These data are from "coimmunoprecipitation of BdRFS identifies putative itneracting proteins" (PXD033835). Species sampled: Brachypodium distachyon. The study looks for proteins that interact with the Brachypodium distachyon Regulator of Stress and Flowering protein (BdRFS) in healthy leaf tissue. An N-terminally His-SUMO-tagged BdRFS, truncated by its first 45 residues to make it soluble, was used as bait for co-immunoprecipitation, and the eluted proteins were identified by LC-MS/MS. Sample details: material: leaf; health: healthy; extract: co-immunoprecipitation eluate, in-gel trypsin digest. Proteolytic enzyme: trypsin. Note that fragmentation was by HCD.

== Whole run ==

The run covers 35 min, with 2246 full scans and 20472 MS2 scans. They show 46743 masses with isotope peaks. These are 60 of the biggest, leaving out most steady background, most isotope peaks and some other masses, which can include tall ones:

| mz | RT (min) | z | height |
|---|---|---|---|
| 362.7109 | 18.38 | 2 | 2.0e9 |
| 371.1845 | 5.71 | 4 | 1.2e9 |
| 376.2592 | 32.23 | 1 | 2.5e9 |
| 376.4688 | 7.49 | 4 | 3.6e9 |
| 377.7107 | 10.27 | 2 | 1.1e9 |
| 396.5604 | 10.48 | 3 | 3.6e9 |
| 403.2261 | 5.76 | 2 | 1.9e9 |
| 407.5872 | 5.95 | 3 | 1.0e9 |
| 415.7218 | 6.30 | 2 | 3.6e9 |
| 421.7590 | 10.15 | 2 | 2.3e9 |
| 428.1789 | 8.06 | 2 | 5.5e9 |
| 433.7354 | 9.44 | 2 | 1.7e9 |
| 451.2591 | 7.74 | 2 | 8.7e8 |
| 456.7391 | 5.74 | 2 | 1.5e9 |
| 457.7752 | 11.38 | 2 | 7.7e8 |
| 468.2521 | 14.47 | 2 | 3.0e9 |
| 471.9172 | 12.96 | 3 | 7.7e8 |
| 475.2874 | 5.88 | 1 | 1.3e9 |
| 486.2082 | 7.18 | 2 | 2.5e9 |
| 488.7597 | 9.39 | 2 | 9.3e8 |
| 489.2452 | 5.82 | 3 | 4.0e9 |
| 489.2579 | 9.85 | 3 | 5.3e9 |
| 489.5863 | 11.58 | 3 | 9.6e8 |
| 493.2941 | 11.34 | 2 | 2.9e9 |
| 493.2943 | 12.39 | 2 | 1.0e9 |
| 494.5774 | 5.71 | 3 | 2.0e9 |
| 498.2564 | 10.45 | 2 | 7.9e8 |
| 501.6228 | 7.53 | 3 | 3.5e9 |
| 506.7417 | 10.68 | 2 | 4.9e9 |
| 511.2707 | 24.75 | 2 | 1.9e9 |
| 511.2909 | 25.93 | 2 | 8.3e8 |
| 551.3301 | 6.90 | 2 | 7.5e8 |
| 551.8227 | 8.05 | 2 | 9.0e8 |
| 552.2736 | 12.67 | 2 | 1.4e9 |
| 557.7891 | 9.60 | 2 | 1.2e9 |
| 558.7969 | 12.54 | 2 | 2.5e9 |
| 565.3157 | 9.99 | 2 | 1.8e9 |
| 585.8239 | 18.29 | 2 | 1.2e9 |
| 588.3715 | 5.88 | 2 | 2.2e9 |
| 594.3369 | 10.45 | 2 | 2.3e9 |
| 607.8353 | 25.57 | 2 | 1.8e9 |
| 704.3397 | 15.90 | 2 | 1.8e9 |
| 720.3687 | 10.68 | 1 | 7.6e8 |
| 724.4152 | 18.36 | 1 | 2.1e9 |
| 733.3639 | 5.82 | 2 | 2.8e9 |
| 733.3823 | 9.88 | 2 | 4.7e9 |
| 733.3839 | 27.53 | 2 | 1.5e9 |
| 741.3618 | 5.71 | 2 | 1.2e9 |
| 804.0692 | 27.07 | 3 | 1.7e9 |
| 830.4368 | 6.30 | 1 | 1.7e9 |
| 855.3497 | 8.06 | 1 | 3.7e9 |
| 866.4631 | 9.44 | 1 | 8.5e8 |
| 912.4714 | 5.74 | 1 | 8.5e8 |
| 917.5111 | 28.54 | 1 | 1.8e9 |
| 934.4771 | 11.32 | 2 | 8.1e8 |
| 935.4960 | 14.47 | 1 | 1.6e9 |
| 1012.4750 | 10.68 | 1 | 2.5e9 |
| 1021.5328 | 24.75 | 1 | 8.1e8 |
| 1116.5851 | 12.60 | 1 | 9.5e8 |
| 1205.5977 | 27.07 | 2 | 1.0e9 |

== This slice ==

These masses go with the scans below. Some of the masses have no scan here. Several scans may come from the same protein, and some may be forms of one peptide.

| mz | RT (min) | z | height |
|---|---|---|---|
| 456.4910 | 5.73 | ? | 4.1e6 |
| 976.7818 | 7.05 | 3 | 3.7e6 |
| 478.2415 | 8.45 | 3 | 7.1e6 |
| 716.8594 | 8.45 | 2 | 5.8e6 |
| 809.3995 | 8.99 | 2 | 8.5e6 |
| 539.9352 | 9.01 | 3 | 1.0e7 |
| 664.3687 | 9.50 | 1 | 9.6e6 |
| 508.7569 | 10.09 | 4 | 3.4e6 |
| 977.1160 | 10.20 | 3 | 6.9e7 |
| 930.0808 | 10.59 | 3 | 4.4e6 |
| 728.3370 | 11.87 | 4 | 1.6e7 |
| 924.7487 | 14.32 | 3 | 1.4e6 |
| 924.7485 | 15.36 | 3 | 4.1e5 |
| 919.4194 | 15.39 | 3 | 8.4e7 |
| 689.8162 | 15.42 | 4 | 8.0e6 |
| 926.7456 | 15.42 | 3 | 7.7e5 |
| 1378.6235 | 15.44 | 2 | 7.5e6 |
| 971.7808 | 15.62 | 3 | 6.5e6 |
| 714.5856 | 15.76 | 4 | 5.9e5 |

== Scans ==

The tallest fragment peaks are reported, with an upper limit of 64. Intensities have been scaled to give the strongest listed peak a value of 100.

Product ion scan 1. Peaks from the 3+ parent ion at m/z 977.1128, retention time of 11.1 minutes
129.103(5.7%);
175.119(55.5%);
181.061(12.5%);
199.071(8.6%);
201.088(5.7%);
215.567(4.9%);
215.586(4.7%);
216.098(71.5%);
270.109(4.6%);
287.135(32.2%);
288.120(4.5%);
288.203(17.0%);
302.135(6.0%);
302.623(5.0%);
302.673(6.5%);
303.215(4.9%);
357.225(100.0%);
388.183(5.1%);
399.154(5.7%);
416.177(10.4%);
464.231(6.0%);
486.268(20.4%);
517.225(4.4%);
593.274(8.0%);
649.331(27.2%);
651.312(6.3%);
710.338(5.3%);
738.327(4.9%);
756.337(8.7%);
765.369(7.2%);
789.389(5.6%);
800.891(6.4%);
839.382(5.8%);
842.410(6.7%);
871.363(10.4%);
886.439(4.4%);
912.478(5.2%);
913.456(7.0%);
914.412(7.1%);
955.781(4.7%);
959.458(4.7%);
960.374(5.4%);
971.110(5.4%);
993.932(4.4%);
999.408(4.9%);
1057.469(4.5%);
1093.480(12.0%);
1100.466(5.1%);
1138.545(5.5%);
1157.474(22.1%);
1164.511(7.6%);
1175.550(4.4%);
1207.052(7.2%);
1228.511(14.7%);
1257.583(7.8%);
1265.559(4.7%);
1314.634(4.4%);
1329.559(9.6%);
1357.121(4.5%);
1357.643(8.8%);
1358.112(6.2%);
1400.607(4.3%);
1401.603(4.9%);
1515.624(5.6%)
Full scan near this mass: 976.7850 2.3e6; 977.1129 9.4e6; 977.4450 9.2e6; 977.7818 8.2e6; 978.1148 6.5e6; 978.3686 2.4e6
Assignments: 175.119 = y1, 303.215 = y2, 710.338 = y5, 839.382 = y6, 999.408 = y7, 1100.466 = y8, 1157.474 = y9, 1228.511 = y10, 1329.559 = y11, 1400.607 = y12, 1515.624 = y13, 1057.469 = y18(2+), 1207.052 = y21(2+), 1257.583 = y22(2+), 216.098 = b2, 287.135 = b3, 416.177 = b4, 517.225 = b5, 1138.545 = b11, 651.312 = b12(2+), 765.369 = b14(2+), 800.891 = b15(2+), 1093.480 = y9-CH4SO, 1164.511 = y10-CH4SO, 1265.559 = y11-CH4SO, 199.071 = b2-NH3, 270.109 = b3-NH3, 399.154 = b4-NH3, 842.410 = b16-H2O(2+), 388.183 = a4, 955.781 = prec-CH4SO(3+), 971.110 = prec-H2O(3+), 201.088 = internal AE, 288.120 = internal ETG, 302.135 = internal AET, 1401.603 = y12 iso1
Match: SQAETGEIKGHYLN[Deamidated]ATAGTC[Carbamidomethyl]EEM[Oxidation]MKR
Conf.: low
Could also be: SQAETGEIKGHYLN[Deamidated]ATAGTC[Carbamidomethyl]EEMM[Oxidation]KR, very low
These differ only in where the modification sits.
From: Ribulose bisphosphate carboxylase large chain (rbcL, B3TN59)

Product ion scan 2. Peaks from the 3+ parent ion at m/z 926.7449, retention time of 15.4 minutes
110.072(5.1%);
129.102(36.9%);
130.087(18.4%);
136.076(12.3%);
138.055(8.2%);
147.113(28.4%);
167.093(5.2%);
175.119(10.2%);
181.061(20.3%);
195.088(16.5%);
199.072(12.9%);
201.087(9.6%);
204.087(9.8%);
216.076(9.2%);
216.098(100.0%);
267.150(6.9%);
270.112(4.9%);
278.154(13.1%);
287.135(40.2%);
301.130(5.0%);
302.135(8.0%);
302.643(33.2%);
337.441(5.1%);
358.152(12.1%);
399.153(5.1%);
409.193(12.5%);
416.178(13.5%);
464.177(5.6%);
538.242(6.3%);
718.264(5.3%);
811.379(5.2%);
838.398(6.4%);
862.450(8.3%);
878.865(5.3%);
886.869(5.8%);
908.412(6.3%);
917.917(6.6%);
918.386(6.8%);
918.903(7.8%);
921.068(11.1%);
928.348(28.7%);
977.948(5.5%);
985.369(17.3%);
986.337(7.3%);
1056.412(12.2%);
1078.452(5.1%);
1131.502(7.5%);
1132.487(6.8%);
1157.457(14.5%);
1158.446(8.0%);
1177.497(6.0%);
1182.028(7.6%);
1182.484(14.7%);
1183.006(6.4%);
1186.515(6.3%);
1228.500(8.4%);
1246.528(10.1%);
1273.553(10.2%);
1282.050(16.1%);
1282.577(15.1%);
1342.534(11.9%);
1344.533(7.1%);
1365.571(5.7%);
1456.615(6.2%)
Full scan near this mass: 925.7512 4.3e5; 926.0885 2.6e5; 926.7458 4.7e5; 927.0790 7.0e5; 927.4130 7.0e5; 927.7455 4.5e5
Assignments: 147.113 = y1, 278.154 = y2, 409.193 = y3, 538.242 = y4, 928.348 = y7, 985.369 = y8, 1056.412 = y9, 1157.457 = y10, 1228.500 = y11, 1342.534 = y12, 1131.502 = y20(2+), 1182.028 = y21(2+), 1246.528 = y22(2+), 1282.050 = y23(2+), 216.098 = b2, 287.135 = b3, 416.178 = b4, 811.379 = b15(2+), 129.102 = y1-H2O, 130.087 = y1-NH3, 1273.553 = y23-NH3(2+), 199.072 = b2-NH3, 270.112 = b3-NH3, 399.153 = b4-NH3, 921.068 = prec-NH3(3+), 167.093 = internal GH-CO, 195.088 = internal GH, 201.087 = internal AE, 301.130 = internal HY, 302.135 = internal AET, 358.152 = internal GHY, 110.072 = H immonium, 136.076 = Y immonium
Match: SQAETGEIKGHYLNATAGTC[Carbamidomethyl]EEMMK and a sodium ion in place of a proton (+21.982 Da), position not fixed by the fragments
Conf.: fairly high
From: Ribulose bisphosphate carboxylase large chain (rbcL, B3TN59)

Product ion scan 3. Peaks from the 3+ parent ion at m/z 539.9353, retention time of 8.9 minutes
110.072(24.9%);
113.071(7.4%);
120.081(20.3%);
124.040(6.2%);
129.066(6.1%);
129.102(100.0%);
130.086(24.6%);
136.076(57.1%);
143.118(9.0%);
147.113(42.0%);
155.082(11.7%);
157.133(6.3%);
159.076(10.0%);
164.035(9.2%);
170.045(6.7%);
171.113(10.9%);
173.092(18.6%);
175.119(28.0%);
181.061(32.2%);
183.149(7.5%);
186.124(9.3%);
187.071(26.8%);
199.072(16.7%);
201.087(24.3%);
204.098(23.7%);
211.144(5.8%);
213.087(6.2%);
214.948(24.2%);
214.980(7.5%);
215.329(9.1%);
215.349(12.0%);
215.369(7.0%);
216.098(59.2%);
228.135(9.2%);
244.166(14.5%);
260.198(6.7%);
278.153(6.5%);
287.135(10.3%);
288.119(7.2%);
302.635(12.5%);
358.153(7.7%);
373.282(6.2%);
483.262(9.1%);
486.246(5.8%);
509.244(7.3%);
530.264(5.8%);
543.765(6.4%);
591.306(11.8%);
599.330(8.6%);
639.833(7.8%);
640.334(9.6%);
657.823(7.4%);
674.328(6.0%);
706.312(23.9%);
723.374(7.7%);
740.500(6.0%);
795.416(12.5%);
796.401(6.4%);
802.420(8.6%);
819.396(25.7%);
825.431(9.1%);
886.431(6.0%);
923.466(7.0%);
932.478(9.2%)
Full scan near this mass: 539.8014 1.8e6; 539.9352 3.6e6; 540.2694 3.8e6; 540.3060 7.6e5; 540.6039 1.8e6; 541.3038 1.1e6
Assignments: 204.098 = y2, 674.328 = y6, 802.420 = y7, 216.098 = b2, 287.135 = b3, 187.071 = y2-NH3, 657.823 = y12-NH3(2+), 199.072 = b2-NH3, 288.119 = internal ETG, 358.153 = internal GHY, 486.246 = internal KGHY, 110.072 = H immonium, 136.076 = Y immonium
Match: SQAETGEIKGHYLNA
Conf.: fairly high
From: Ribulose bisphosphate carboxylase large chain (rbcL, B3TN59)

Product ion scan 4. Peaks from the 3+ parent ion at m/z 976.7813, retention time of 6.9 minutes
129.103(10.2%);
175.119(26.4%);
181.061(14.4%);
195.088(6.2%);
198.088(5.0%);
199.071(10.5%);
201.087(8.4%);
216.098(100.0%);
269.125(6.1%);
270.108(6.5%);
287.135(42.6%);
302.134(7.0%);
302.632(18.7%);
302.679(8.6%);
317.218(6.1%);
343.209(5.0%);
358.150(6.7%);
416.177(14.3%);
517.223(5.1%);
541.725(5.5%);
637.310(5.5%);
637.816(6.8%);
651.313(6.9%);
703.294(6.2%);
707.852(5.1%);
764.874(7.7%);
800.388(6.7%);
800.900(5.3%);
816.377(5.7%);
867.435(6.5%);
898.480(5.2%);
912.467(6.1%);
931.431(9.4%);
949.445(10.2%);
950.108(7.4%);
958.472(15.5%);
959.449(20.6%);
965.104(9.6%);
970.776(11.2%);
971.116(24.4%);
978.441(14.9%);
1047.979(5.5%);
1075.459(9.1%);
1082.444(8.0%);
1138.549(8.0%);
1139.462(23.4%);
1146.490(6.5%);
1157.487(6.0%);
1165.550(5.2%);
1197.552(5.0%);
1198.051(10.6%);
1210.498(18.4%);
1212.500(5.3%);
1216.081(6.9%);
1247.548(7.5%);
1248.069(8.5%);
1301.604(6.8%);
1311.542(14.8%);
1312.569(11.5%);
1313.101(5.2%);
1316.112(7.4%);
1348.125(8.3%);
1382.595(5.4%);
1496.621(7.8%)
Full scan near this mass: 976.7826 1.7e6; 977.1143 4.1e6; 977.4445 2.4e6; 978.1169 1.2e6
Compared with scan 2, the neutral mass is about 150.11 Da heavier. Recurring here: scan 2's b2, b3 and b4.
Assignments: 175.119 = y1, 1157.487 = y9, 216.098 = b2, 287.135 = b3, 416.177 = b4, 517.223 = b5, 703.294 = b7, 816.377 = b8, 1138.549 = b11, 1301.604 = b12, 651.313 = b12(2+), 707.852 = b13(2+), 764.874 = b14(2+), 800.388 = b15(2+), 1248.069 = b23(2+), 1082.444 = y8-H2O, 541.725 = y8-H2O(2+), 1139.462 = y9-H2O, 1210.498 = y10-H2O, 1311.542 = y11-H2O, 1382.595 = y12-H2O, 1496.621 = y13-H2O, 1047.979 = y18-H2O(2+), 1197.552 = y21-H2O(2+), 1198.051 = y21-NH3(2+), 1313.101 = y23-NH3(2+), 1348.125 = y24-H2O(2+), 198.088 = b2-H2O, 199.071 = b2-NH3, 269.125 = b3-H2O, 270.108 = b3-NH3, 970.776 = prec-H2O(3+), 971.116 = prec-NH3(3+), 195.088 = internal GH, 201.087 = internal AE, 302.134 = internal AET, 358.150 = internal GHY
Match: SQAETGEIKGHYLNATAGTC[Carbamidomethyl]EEM[Oxidation]MKR
Conf.: low
Could also be: SQAETGEIKGHYLNATAGTC[Carbamidomethyl]EEMM[Oxidation]KR, low
These differ only in where the modification sits.
From: Ribulose bisphosphate carboxylase large chain (rbcL, B3TN59)

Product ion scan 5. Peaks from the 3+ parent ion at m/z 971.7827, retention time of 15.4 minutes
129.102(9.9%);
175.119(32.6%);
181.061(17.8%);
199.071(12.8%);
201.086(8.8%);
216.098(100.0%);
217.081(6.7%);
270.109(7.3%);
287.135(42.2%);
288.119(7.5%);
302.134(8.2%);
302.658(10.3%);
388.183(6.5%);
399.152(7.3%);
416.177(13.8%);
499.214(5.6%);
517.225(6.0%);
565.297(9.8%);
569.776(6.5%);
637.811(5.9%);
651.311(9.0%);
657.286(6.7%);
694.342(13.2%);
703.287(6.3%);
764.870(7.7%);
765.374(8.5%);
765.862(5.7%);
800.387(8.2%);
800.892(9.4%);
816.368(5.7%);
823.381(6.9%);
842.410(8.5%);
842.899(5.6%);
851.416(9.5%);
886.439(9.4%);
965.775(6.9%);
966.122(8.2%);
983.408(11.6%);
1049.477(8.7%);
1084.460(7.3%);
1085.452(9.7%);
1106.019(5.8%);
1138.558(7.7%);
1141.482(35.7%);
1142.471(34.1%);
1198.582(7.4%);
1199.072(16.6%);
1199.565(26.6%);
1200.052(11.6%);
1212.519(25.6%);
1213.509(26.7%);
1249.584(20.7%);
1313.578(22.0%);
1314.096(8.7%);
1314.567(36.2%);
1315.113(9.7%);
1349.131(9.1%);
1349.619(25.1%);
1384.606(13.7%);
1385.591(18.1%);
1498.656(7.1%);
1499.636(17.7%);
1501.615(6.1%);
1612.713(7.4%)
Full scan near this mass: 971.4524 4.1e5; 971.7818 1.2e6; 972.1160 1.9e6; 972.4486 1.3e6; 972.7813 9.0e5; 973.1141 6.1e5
Relative to scan 3, the neutral mass is about 1295.54 Da heavier. The peaks in common include scan 3's b2 and b3. Moved by the same mass: scan 3's y2 to 1499.636 (y13 here).
Assignments: 175.119 = y1, 565.297 = y4, 694.342 = y5, 823.381 = y6, 983.408 = y7, 1084.460 = y8, 1141.482 = y9, 1212.519 = y10, 1313.578 = y11, 657.286 = y11(2+), 1384.606 = y12, 1499.636 = y13, 1612.713 = y14, 1049.477 = y18(2+), 1106.019 = y19(2+), 1199.072 = y21(2+), 1249.584 = y22(2+), 1314.096 = y23(2+), 1349.619 = y24(2+), 216.098 = b2, 287.135 = b3, 416.177 = b4, 517.225 = b5, 703.287 = b7, 816.368 = b8, 1138.558 = b11, 569.776 = b11(2+), 651.311 = b12(2+), 765.374 = b14(2+), 800.892 = b15(2+), 851.416 = b16(2+), 199.071 = b2-NH3, 270.109 = b3-NH3, 399.152 = b4-NH3, 499.214 = b5-H2O, 842.410 = b16-H2O(2+), 842.899 = b16-NH3(2+), 388.183 = a4, 965.775 = prec-H2O(3+), 201.086 = internal AE, 288.119 = internal ETG, 302.134 = internal AET, 1199.565 = y21(2+) iso1
Match: SQAETGEIKGHYLN[Deamidated]ATAGTC[Carbamidomethyl]EEMMKR
Conf.: fairly high
From: Ribulose bisphosphate carboxylase large chain (rbcL, B3TN59)

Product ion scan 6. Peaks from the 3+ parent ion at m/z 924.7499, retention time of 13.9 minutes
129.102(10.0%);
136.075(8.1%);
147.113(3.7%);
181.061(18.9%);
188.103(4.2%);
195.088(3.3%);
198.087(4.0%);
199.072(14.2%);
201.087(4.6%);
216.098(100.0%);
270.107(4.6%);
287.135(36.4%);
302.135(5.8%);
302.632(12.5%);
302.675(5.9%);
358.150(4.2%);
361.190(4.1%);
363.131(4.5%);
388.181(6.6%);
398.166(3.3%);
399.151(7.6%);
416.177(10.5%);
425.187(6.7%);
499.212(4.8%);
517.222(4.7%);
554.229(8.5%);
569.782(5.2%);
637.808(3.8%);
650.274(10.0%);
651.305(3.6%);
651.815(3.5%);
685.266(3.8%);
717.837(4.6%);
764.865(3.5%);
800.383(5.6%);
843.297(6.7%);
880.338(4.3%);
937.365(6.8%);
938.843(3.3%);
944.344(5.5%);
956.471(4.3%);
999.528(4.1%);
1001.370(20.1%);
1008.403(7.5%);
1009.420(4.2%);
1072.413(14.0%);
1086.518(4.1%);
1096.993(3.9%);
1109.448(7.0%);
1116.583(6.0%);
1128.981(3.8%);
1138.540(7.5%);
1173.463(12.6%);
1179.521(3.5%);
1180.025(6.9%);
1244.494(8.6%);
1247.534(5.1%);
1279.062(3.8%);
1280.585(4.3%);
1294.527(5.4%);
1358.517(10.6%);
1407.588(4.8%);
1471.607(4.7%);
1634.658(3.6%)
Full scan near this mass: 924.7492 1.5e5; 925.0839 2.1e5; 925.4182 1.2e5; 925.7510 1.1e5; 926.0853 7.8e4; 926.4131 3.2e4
Compared with scan 2, the neutral mass is about 5.98 Da lighter. Recurring here: scan 2's b2, b3, b4 and y1. Shifted by that mass, divided by the ion's charge: scan 2's y23(2+) to 1279.062.
Assignments: 147.113 = y1, 425.187 = y3, 554.229 = y4, 843.297 = y6, 944.344 = y7, 1001.370 = y8, 1072.413 = y9, 1173.463 = y10, 1244.494 = y11, 1358.517 = y12, 1471.607 = y13, 1634.658 = y14, 1279.062 = y23(2+), 216.098 = b2, 287.135 = b3, 416.177 = b4, 517.222 = b5, 1138.540 = b11, 569.782 = b11(2+), 651.305 = b12(2+), 764.865 = b14(2+), 800.383 = b15(2+), 129.102 = y1-H2O, 361.190 = y3-CH4SO, 937.365 = y8-CH4SO, 1008.403 = y9-CH4SO, 1109.448 = y10-CH4SO, 1294.527 = y12-CH4SO, 198.087 = b2-H2O, 199.072 = b2-NH3, 270.107 = b3-NH3, 398.166 = b4-H2O, 399.151 = b4-NH3, 499.212 = b5-H2O, 685.266 = b7-H2O, 956.471 = b19-H2O(2+), 188.103 = a2, 388.181 = a4, 195.088 = internal GH, 201.087 = internal AE, 302.135 = internal AET, 358.150 = internal GHY, 136.075 = Y immonium
Match: SQAETGEIKGHYLNATAGTC[Carbamidomethyl]EEMM[Oxidation]K
Conf.: low
Could also be: SQAETGEIKGHYLNATAGTC[Carbamidomethyl]EEM[Oxidation]MK, low
These differ only in where the modification sits.
From: Ribulose bisphosphate carboxylase large chain (rbcL, B3TN59)

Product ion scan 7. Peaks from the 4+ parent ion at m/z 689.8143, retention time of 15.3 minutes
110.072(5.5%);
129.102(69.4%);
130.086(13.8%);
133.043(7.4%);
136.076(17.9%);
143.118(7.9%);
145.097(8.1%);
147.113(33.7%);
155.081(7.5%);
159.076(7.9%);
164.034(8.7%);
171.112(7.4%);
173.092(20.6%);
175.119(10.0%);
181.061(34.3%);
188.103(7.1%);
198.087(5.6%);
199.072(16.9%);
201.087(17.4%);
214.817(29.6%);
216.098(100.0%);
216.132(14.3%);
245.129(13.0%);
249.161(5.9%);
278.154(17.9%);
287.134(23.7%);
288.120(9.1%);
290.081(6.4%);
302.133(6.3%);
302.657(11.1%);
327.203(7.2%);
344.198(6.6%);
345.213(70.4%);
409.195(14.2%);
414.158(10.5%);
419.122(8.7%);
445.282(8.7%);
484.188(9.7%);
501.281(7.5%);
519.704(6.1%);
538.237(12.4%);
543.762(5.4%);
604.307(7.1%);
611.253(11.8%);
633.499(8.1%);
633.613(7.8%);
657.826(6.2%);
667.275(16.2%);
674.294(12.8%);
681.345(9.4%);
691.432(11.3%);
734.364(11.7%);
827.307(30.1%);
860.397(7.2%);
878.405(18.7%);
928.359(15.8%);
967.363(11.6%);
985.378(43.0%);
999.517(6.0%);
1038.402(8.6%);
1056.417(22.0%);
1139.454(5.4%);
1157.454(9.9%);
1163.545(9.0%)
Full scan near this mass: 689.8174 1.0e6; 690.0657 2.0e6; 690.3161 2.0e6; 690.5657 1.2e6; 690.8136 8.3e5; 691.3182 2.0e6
Relative to scan 2, this peptide measures about 21.98 Da lighter. Recurring here: that scan's y1, y2, y3, y4, y7, y8, y9 and y10.
Assignments: 147.113 = y1, 278.154 = y2, 409.195 = y3, 538.237 = y4, 667.275 = y5, 827.307 = y6, 414.158 = y6(2+), 928.359 = y7, 985.378 = y8, 1056.417 = y9, 1157.454 = y10, 216.098 = b2, 287.134 = b3, 129.102 = y1-H2O, 130.086 = y1-NH3, 967.363 = y8-H2O, 484.188 = y8-H2O(2+), 1038.402 = y9-H2O, 519.704 = y9-H2O(2+), 1139.454 = y10-H2O, 198.087 = b2-H2O, 199.072 = b2-NH3, 188.103 = a2, 145.097 = internal AT-CO, 155.081 = internal AT-H2O, 159.076 = internal TG, 173.092 = internal AT, 201.087 = internal AE, 288.120 = internal ETG, 290.081 = internal C[Carbamidomethyl]E, 302.133 = internal AET, 419.122 = internal C[Carbamidomethyl]EE, 110.072 = H immonium, 133.043 = C(cam) immonium, 136.076 = Y immonium
Match: SQAETGEIKGHYLNATAGTC[Carbamidomethyl]EEMMK
Conf.: high
From: Ribulose bisphosphate carboxylase large chain (rbcL, B3TN59)

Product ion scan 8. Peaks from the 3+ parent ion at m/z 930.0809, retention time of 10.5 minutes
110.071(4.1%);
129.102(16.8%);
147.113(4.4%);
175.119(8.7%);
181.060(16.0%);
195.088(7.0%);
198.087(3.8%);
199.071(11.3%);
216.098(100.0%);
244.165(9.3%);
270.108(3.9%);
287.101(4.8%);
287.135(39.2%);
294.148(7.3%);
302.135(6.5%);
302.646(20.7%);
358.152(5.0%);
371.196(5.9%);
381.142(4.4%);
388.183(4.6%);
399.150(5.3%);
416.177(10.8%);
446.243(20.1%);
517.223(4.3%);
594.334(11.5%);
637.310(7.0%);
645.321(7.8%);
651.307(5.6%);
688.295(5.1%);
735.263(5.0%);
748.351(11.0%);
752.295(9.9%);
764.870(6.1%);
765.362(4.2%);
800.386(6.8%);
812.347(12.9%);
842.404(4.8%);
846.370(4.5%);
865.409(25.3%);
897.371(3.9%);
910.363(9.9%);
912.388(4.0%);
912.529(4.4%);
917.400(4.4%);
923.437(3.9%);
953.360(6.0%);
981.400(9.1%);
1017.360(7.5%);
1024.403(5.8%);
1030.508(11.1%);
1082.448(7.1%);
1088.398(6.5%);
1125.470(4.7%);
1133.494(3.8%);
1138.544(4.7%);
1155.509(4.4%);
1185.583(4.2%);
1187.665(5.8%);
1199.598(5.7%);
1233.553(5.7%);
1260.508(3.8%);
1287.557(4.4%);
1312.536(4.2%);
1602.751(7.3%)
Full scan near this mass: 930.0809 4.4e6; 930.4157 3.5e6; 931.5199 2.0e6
Compared with scan 7, the neutral mass is about 31.99 Da heavier. Shared peaks include that scan's b2, b3 and y1. Moved by the same mass: scan 7's y8 to 1017.360, y9 to 1088.398.
Assignments: 147.113 = y1, 294.148 = y2, 1017.360 = y8, 1088.398 = y9, 216.098 = b2, 287.135 = b3, 416.177 = b4, 517.223 = b5, 1138.544 = b11, 651.307 = b12(2+), 764.870 = b14(2+), 800.386 = b15(2+), 129.102 = y1-H2O, 1024.403 = y9-CH4SO, 198.087 = b2-H2O, 199.071 = b2-NH3, 270.108 = b3-NH3, 399.150 = b4-NH3, 842.404 = b16-NH3(2+), 1312.536 = b24-H2O(2+), 388.183 = a4, 195.088 = internal GH, 302.135 = internal AET, 358.152 = internal GHY, 110.071 = H immonium
Match: SQAETGEIKGHYLNATAGTC[Carbamidomethyl]EEM[Oxidation]M[Oxidation]K
Conf.: high
From: Ribulose bisphosphate carboxylase large chain (rbcL, B3TN59)

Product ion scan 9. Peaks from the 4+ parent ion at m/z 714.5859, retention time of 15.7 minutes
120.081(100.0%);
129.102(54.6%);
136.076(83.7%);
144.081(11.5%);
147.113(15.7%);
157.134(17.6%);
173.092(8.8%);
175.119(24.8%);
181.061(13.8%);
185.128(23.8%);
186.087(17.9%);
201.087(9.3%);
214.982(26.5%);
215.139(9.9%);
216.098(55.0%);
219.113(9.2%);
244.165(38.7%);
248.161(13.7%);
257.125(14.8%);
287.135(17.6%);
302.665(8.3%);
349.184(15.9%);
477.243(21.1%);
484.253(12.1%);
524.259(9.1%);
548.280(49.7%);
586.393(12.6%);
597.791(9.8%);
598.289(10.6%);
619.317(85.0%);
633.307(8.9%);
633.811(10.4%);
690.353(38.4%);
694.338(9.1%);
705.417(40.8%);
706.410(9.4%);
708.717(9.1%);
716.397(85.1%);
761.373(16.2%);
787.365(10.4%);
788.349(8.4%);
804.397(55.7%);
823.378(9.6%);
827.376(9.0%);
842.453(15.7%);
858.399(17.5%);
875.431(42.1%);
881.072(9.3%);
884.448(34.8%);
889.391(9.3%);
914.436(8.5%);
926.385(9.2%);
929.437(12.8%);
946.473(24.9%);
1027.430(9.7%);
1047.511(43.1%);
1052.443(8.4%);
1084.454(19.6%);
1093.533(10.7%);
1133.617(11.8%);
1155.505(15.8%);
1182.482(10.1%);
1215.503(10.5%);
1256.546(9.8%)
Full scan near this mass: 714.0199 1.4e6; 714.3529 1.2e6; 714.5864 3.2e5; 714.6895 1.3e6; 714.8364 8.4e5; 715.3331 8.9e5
Relative to scan 5, the neutral mass is about 58.01 Da lighter. The peaks in common include scan 5's b2, b3, y1, y5 and y6.
Assignments: 175.119 = y1, 694.338 = y5, 823.378 = y6, 926.385 = y7, 1027.430 = y8, 1084.454 = y9, 1155.505 = y10, 1256.546 = y11, 761.373 = y20(3+), 216.098 = b2, 287.135 = b3, 136.076 = Y immonium
Match: SQAETGEIKGHYLNATAGTCEEMMKR
Conf.: fairly high
From: Ribulose bisphosphate carboxylase large chain (rbcL, B3TN59)

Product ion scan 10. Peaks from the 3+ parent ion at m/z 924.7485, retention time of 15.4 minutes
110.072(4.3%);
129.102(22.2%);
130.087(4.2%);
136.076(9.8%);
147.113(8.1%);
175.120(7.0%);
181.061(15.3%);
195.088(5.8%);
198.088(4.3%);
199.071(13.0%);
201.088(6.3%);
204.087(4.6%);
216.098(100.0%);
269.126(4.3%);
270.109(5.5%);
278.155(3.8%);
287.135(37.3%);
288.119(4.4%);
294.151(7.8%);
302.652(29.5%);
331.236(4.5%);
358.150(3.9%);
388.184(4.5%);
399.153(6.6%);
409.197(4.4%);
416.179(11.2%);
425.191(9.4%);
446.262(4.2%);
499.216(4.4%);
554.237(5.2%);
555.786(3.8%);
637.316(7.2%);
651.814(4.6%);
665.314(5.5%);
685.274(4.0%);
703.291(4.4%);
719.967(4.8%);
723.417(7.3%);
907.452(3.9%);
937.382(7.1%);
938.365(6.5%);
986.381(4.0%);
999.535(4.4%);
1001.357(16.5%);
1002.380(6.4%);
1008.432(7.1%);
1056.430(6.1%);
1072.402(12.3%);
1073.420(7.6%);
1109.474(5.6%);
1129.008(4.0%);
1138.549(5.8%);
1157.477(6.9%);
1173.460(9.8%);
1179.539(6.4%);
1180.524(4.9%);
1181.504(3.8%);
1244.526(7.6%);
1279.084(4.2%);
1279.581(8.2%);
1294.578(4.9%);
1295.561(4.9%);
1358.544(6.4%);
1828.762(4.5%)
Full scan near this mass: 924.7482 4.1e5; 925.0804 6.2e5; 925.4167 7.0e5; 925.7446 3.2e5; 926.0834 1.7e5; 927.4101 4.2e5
Against scan 8, the neutral mass is about 16.00 Da lighter. Recurring here: that scan's b2, b3, b4, b11, y1 and y2. Moved by the same mass: that scan's y9 to 1072.402.
Assignments: 147.113 = y1, 294.151 = y2, 425.191 = y3, 554.237 = y4, 1072.402 = y9, 1173.460 = y10, 1358.544 = y12, 1828.762 = y16, 1279.084 = y23(2+), 216.098 = b2, 287.135 = b3, 416.179 = b4, 703.291 = b7, 1138.549 = b11, 129.102 = y1-H2O, 130.087 = y1-NH3, 937.382 = y8-CH4SO, 198.088 = b2-H2O, 199.071 = b2-NH3, 269.126 = b3-H2O, 270.109 = b3-NH3, 399.153 = b4-NH3, 499.216 = b5-H2O, 685.274 = b7-H2O, 388.184 = a4, 195.088 = internal GH, 201.088 = internal AE, 288.119 = internal ETG, 358.150 = internal GHY, 110.072 = H immonium, 136.076 = Y immonium, 1279.581 = y23(2+) iso1
Match: SQAETGEIKGHYLNATAGTC[Carbamidomethyl]EEMM[Oxidation]K
Conf.: low
Could also be: SQAETGEIKGHYLNATAGTC[Carbamidomethyl]EEM[Oxidation]MK, low
These differ only in where the modification sits.
From: Ribulose bisphosphate carboxylase large chain (rbcL, B3TN59)

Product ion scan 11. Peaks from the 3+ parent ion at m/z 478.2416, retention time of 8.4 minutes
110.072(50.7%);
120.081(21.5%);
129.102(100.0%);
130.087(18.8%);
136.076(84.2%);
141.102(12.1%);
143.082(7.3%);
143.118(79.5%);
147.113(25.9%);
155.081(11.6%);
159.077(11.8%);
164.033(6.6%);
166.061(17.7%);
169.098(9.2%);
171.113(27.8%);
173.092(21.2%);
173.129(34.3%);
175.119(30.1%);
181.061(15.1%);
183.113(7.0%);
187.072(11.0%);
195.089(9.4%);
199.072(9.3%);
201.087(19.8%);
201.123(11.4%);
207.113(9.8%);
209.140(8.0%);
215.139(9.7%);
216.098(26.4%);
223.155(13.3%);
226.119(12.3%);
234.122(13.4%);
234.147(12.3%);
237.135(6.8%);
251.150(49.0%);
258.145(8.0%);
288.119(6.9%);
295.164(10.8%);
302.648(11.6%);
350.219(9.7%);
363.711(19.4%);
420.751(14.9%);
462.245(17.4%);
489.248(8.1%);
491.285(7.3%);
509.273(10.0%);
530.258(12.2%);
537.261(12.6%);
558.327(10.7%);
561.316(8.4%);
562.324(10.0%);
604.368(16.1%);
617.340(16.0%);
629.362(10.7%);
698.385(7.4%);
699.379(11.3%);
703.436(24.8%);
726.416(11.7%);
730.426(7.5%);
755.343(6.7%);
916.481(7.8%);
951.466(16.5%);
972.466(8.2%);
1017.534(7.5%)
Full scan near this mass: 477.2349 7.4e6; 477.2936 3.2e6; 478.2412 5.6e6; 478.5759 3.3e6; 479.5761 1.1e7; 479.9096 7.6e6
Against scan 3, this peptide measures about 185.08 Da lighter. Recurring here: scan 3's b2. Shifted by that mass: scan 3's y6 to 489.248 (y4 here), y7 to 617.340 (y5 here).
Assignments: 295.164 = y2, 489.248 = y4, 617.340 = y5, 730.426 = y6, 916.481 = y8, 1017.534 = y9, 509.273 = y9(2+), 216.098 = b2, 199.072 = b2-NH3, 288.119 = internal ETG, 110.072 = H immonium, 136.076 = Y immonium
Match: SQAETGEIKGHYL
Conf.: fairly high
From: Ribulose bisphosphate carboxylase large chain (rbcL, B3TN59)

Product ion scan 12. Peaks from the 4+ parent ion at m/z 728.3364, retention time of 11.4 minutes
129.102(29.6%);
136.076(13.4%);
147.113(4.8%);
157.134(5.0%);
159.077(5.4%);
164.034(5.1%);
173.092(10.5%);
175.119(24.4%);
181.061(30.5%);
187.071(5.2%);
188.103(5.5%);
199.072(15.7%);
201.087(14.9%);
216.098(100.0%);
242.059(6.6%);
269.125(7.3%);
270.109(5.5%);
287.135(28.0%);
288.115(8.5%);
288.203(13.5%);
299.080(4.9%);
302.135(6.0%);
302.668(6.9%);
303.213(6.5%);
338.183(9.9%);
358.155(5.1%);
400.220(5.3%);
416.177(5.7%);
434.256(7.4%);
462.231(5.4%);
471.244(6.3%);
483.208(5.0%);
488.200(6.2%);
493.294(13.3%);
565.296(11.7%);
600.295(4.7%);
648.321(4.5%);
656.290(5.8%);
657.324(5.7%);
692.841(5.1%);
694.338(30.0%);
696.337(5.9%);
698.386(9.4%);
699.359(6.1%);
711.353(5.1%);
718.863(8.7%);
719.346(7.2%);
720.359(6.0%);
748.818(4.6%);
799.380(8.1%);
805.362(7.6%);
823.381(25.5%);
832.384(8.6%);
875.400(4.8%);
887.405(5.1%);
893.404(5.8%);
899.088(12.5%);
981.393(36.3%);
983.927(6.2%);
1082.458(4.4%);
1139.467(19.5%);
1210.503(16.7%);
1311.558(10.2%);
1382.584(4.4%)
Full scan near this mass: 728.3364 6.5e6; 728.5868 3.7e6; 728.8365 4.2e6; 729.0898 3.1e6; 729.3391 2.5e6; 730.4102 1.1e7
Assignments: 175.119 = y1, 303.213 = y2, 434.256 = y3, 981.393 = y7, 1082.458 = y8, 1139.467 = y9, 1210.503 = y10, 1311.558 = y11, 1382.584 = y12, 748.818 = y13(2+), 805.362 = y14(2+), 983.927 = y17(2+), 832.384 = y22(3+), 875.400 = y23(3+), 899.088 = y24(3+), 216.098 = b2, 287.135 = b3, 416.177 = b4, 199.072 = b2-NH3, 269.125 = b3-H2O, 270.109 = b3-NH3, 188.103 = a2, 159.077 = internal TG, 173.092 = internal AT, 187.071 = internal GE, 201.087 = internal AE, 302.135 = internal AET, 400.220 = internal LNAT, 136.076 = Y immonium
Match: SQAETGEIKGHYLNATAGTC[Carbamidomethyl]EE[Dehydrated]M[Oxidation]MKR
Conf.: low
Could also be: SQAETGEIKGHYLNATAGTC[Carbamidomethyl]E[Dehydrated]EM[Oxidation]MKR, low; SQAETGEIKGHYLNATAGT[Dehydrated]C[Carbamidomethyl]EEM[Oxidation]MKR, very low
These differ only in where the modification sits.
From: Ribulose bisphosphate carboxylase large chain (rbcL, B3TN59)

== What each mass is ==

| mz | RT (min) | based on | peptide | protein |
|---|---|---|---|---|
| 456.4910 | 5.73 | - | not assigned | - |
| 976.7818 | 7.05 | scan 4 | SQAETGEIKGHYLNATAGTC[Carbamidomethyl]EEM[Oxidation]MKR (site uncertain) | rbcL |
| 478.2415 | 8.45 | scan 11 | SQAETGEIKGHYL | rbcL |
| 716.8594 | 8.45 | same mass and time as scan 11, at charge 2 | SQAETGEIKGHYL | rbcL |
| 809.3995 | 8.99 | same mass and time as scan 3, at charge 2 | SQAETGEIKGHYLNA | rbcL |
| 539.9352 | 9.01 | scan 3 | SQAETGEIKGHYLNA | rbcL |
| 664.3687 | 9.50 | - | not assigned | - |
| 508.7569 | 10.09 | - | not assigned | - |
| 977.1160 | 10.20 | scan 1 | SQAETGEIKGHYLN[Deamidated]ATAGTC[Carbamidomethyl]EEM[Oxidation]MKR (site uncertain) | rbcL |
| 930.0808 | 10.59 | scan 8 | SQAETGEIKGHYLNATAGTC[Carbamidomethyl]EEM[Oxidation]M[Oxidation]K | rbcL |
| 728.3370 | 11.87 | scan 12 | SQAETGEIKGHYLNATAGTC[Carbamidomethyl]EE[Dehydrated]M[Oxidation]MKR (site uncertain) | rbcL |
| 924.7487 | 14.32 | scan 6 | SQAETGEIKGHYLNATAGTC[Carbamidomethyl]EEMM[Oxidation]K (site uncertain) | rbcL |
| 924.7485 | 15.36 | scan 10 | SQAETGEIKGHYLNATAGTC[Carbamidomethyl]EEMM[Oxidation]K (site uncertain) | rbcL |
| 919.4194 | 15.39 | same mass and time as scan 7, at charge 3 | SQAETGEIKGHYLNATAGTC[Carbamidomethyl]EEMMK | rbcL |
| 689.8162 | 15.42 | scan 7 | SQAETGEIKGHYLNATAGTC[Carbamidomethyl]EEMMK | rbcL |
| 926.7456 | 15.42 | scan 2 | SQAETGEIKGHYLNATAGTC[Carbamidomethyl]EEMMK plus a sodium ion in place of a proton (+21.982 Da), site not determined | rbcL |
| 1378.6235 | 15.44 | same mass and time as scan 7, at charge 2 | SQAETGEIKGHYLNATAGTC[Carbamidomethyl]EEMMK | rbcL |
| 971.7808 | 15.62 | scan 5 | SQAETGEIKGHYLN[Deamidated]ATAGTC[Carbamidomethyl]EEMMKR | rbcL |
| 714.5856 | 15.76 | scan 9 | SQAETGEIKGHYLNATAGTCEEMMKR | rbcL |

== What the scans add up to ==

- Scans 1, 2, 3, 4, 5, 6, 7, 8, 9, 10, 11 and 12: 4 peptides of Ribulose bisphosphate carboxylase large chain (rbcL, B3TN59). These scans cover residues 228-253 of its 476 residues.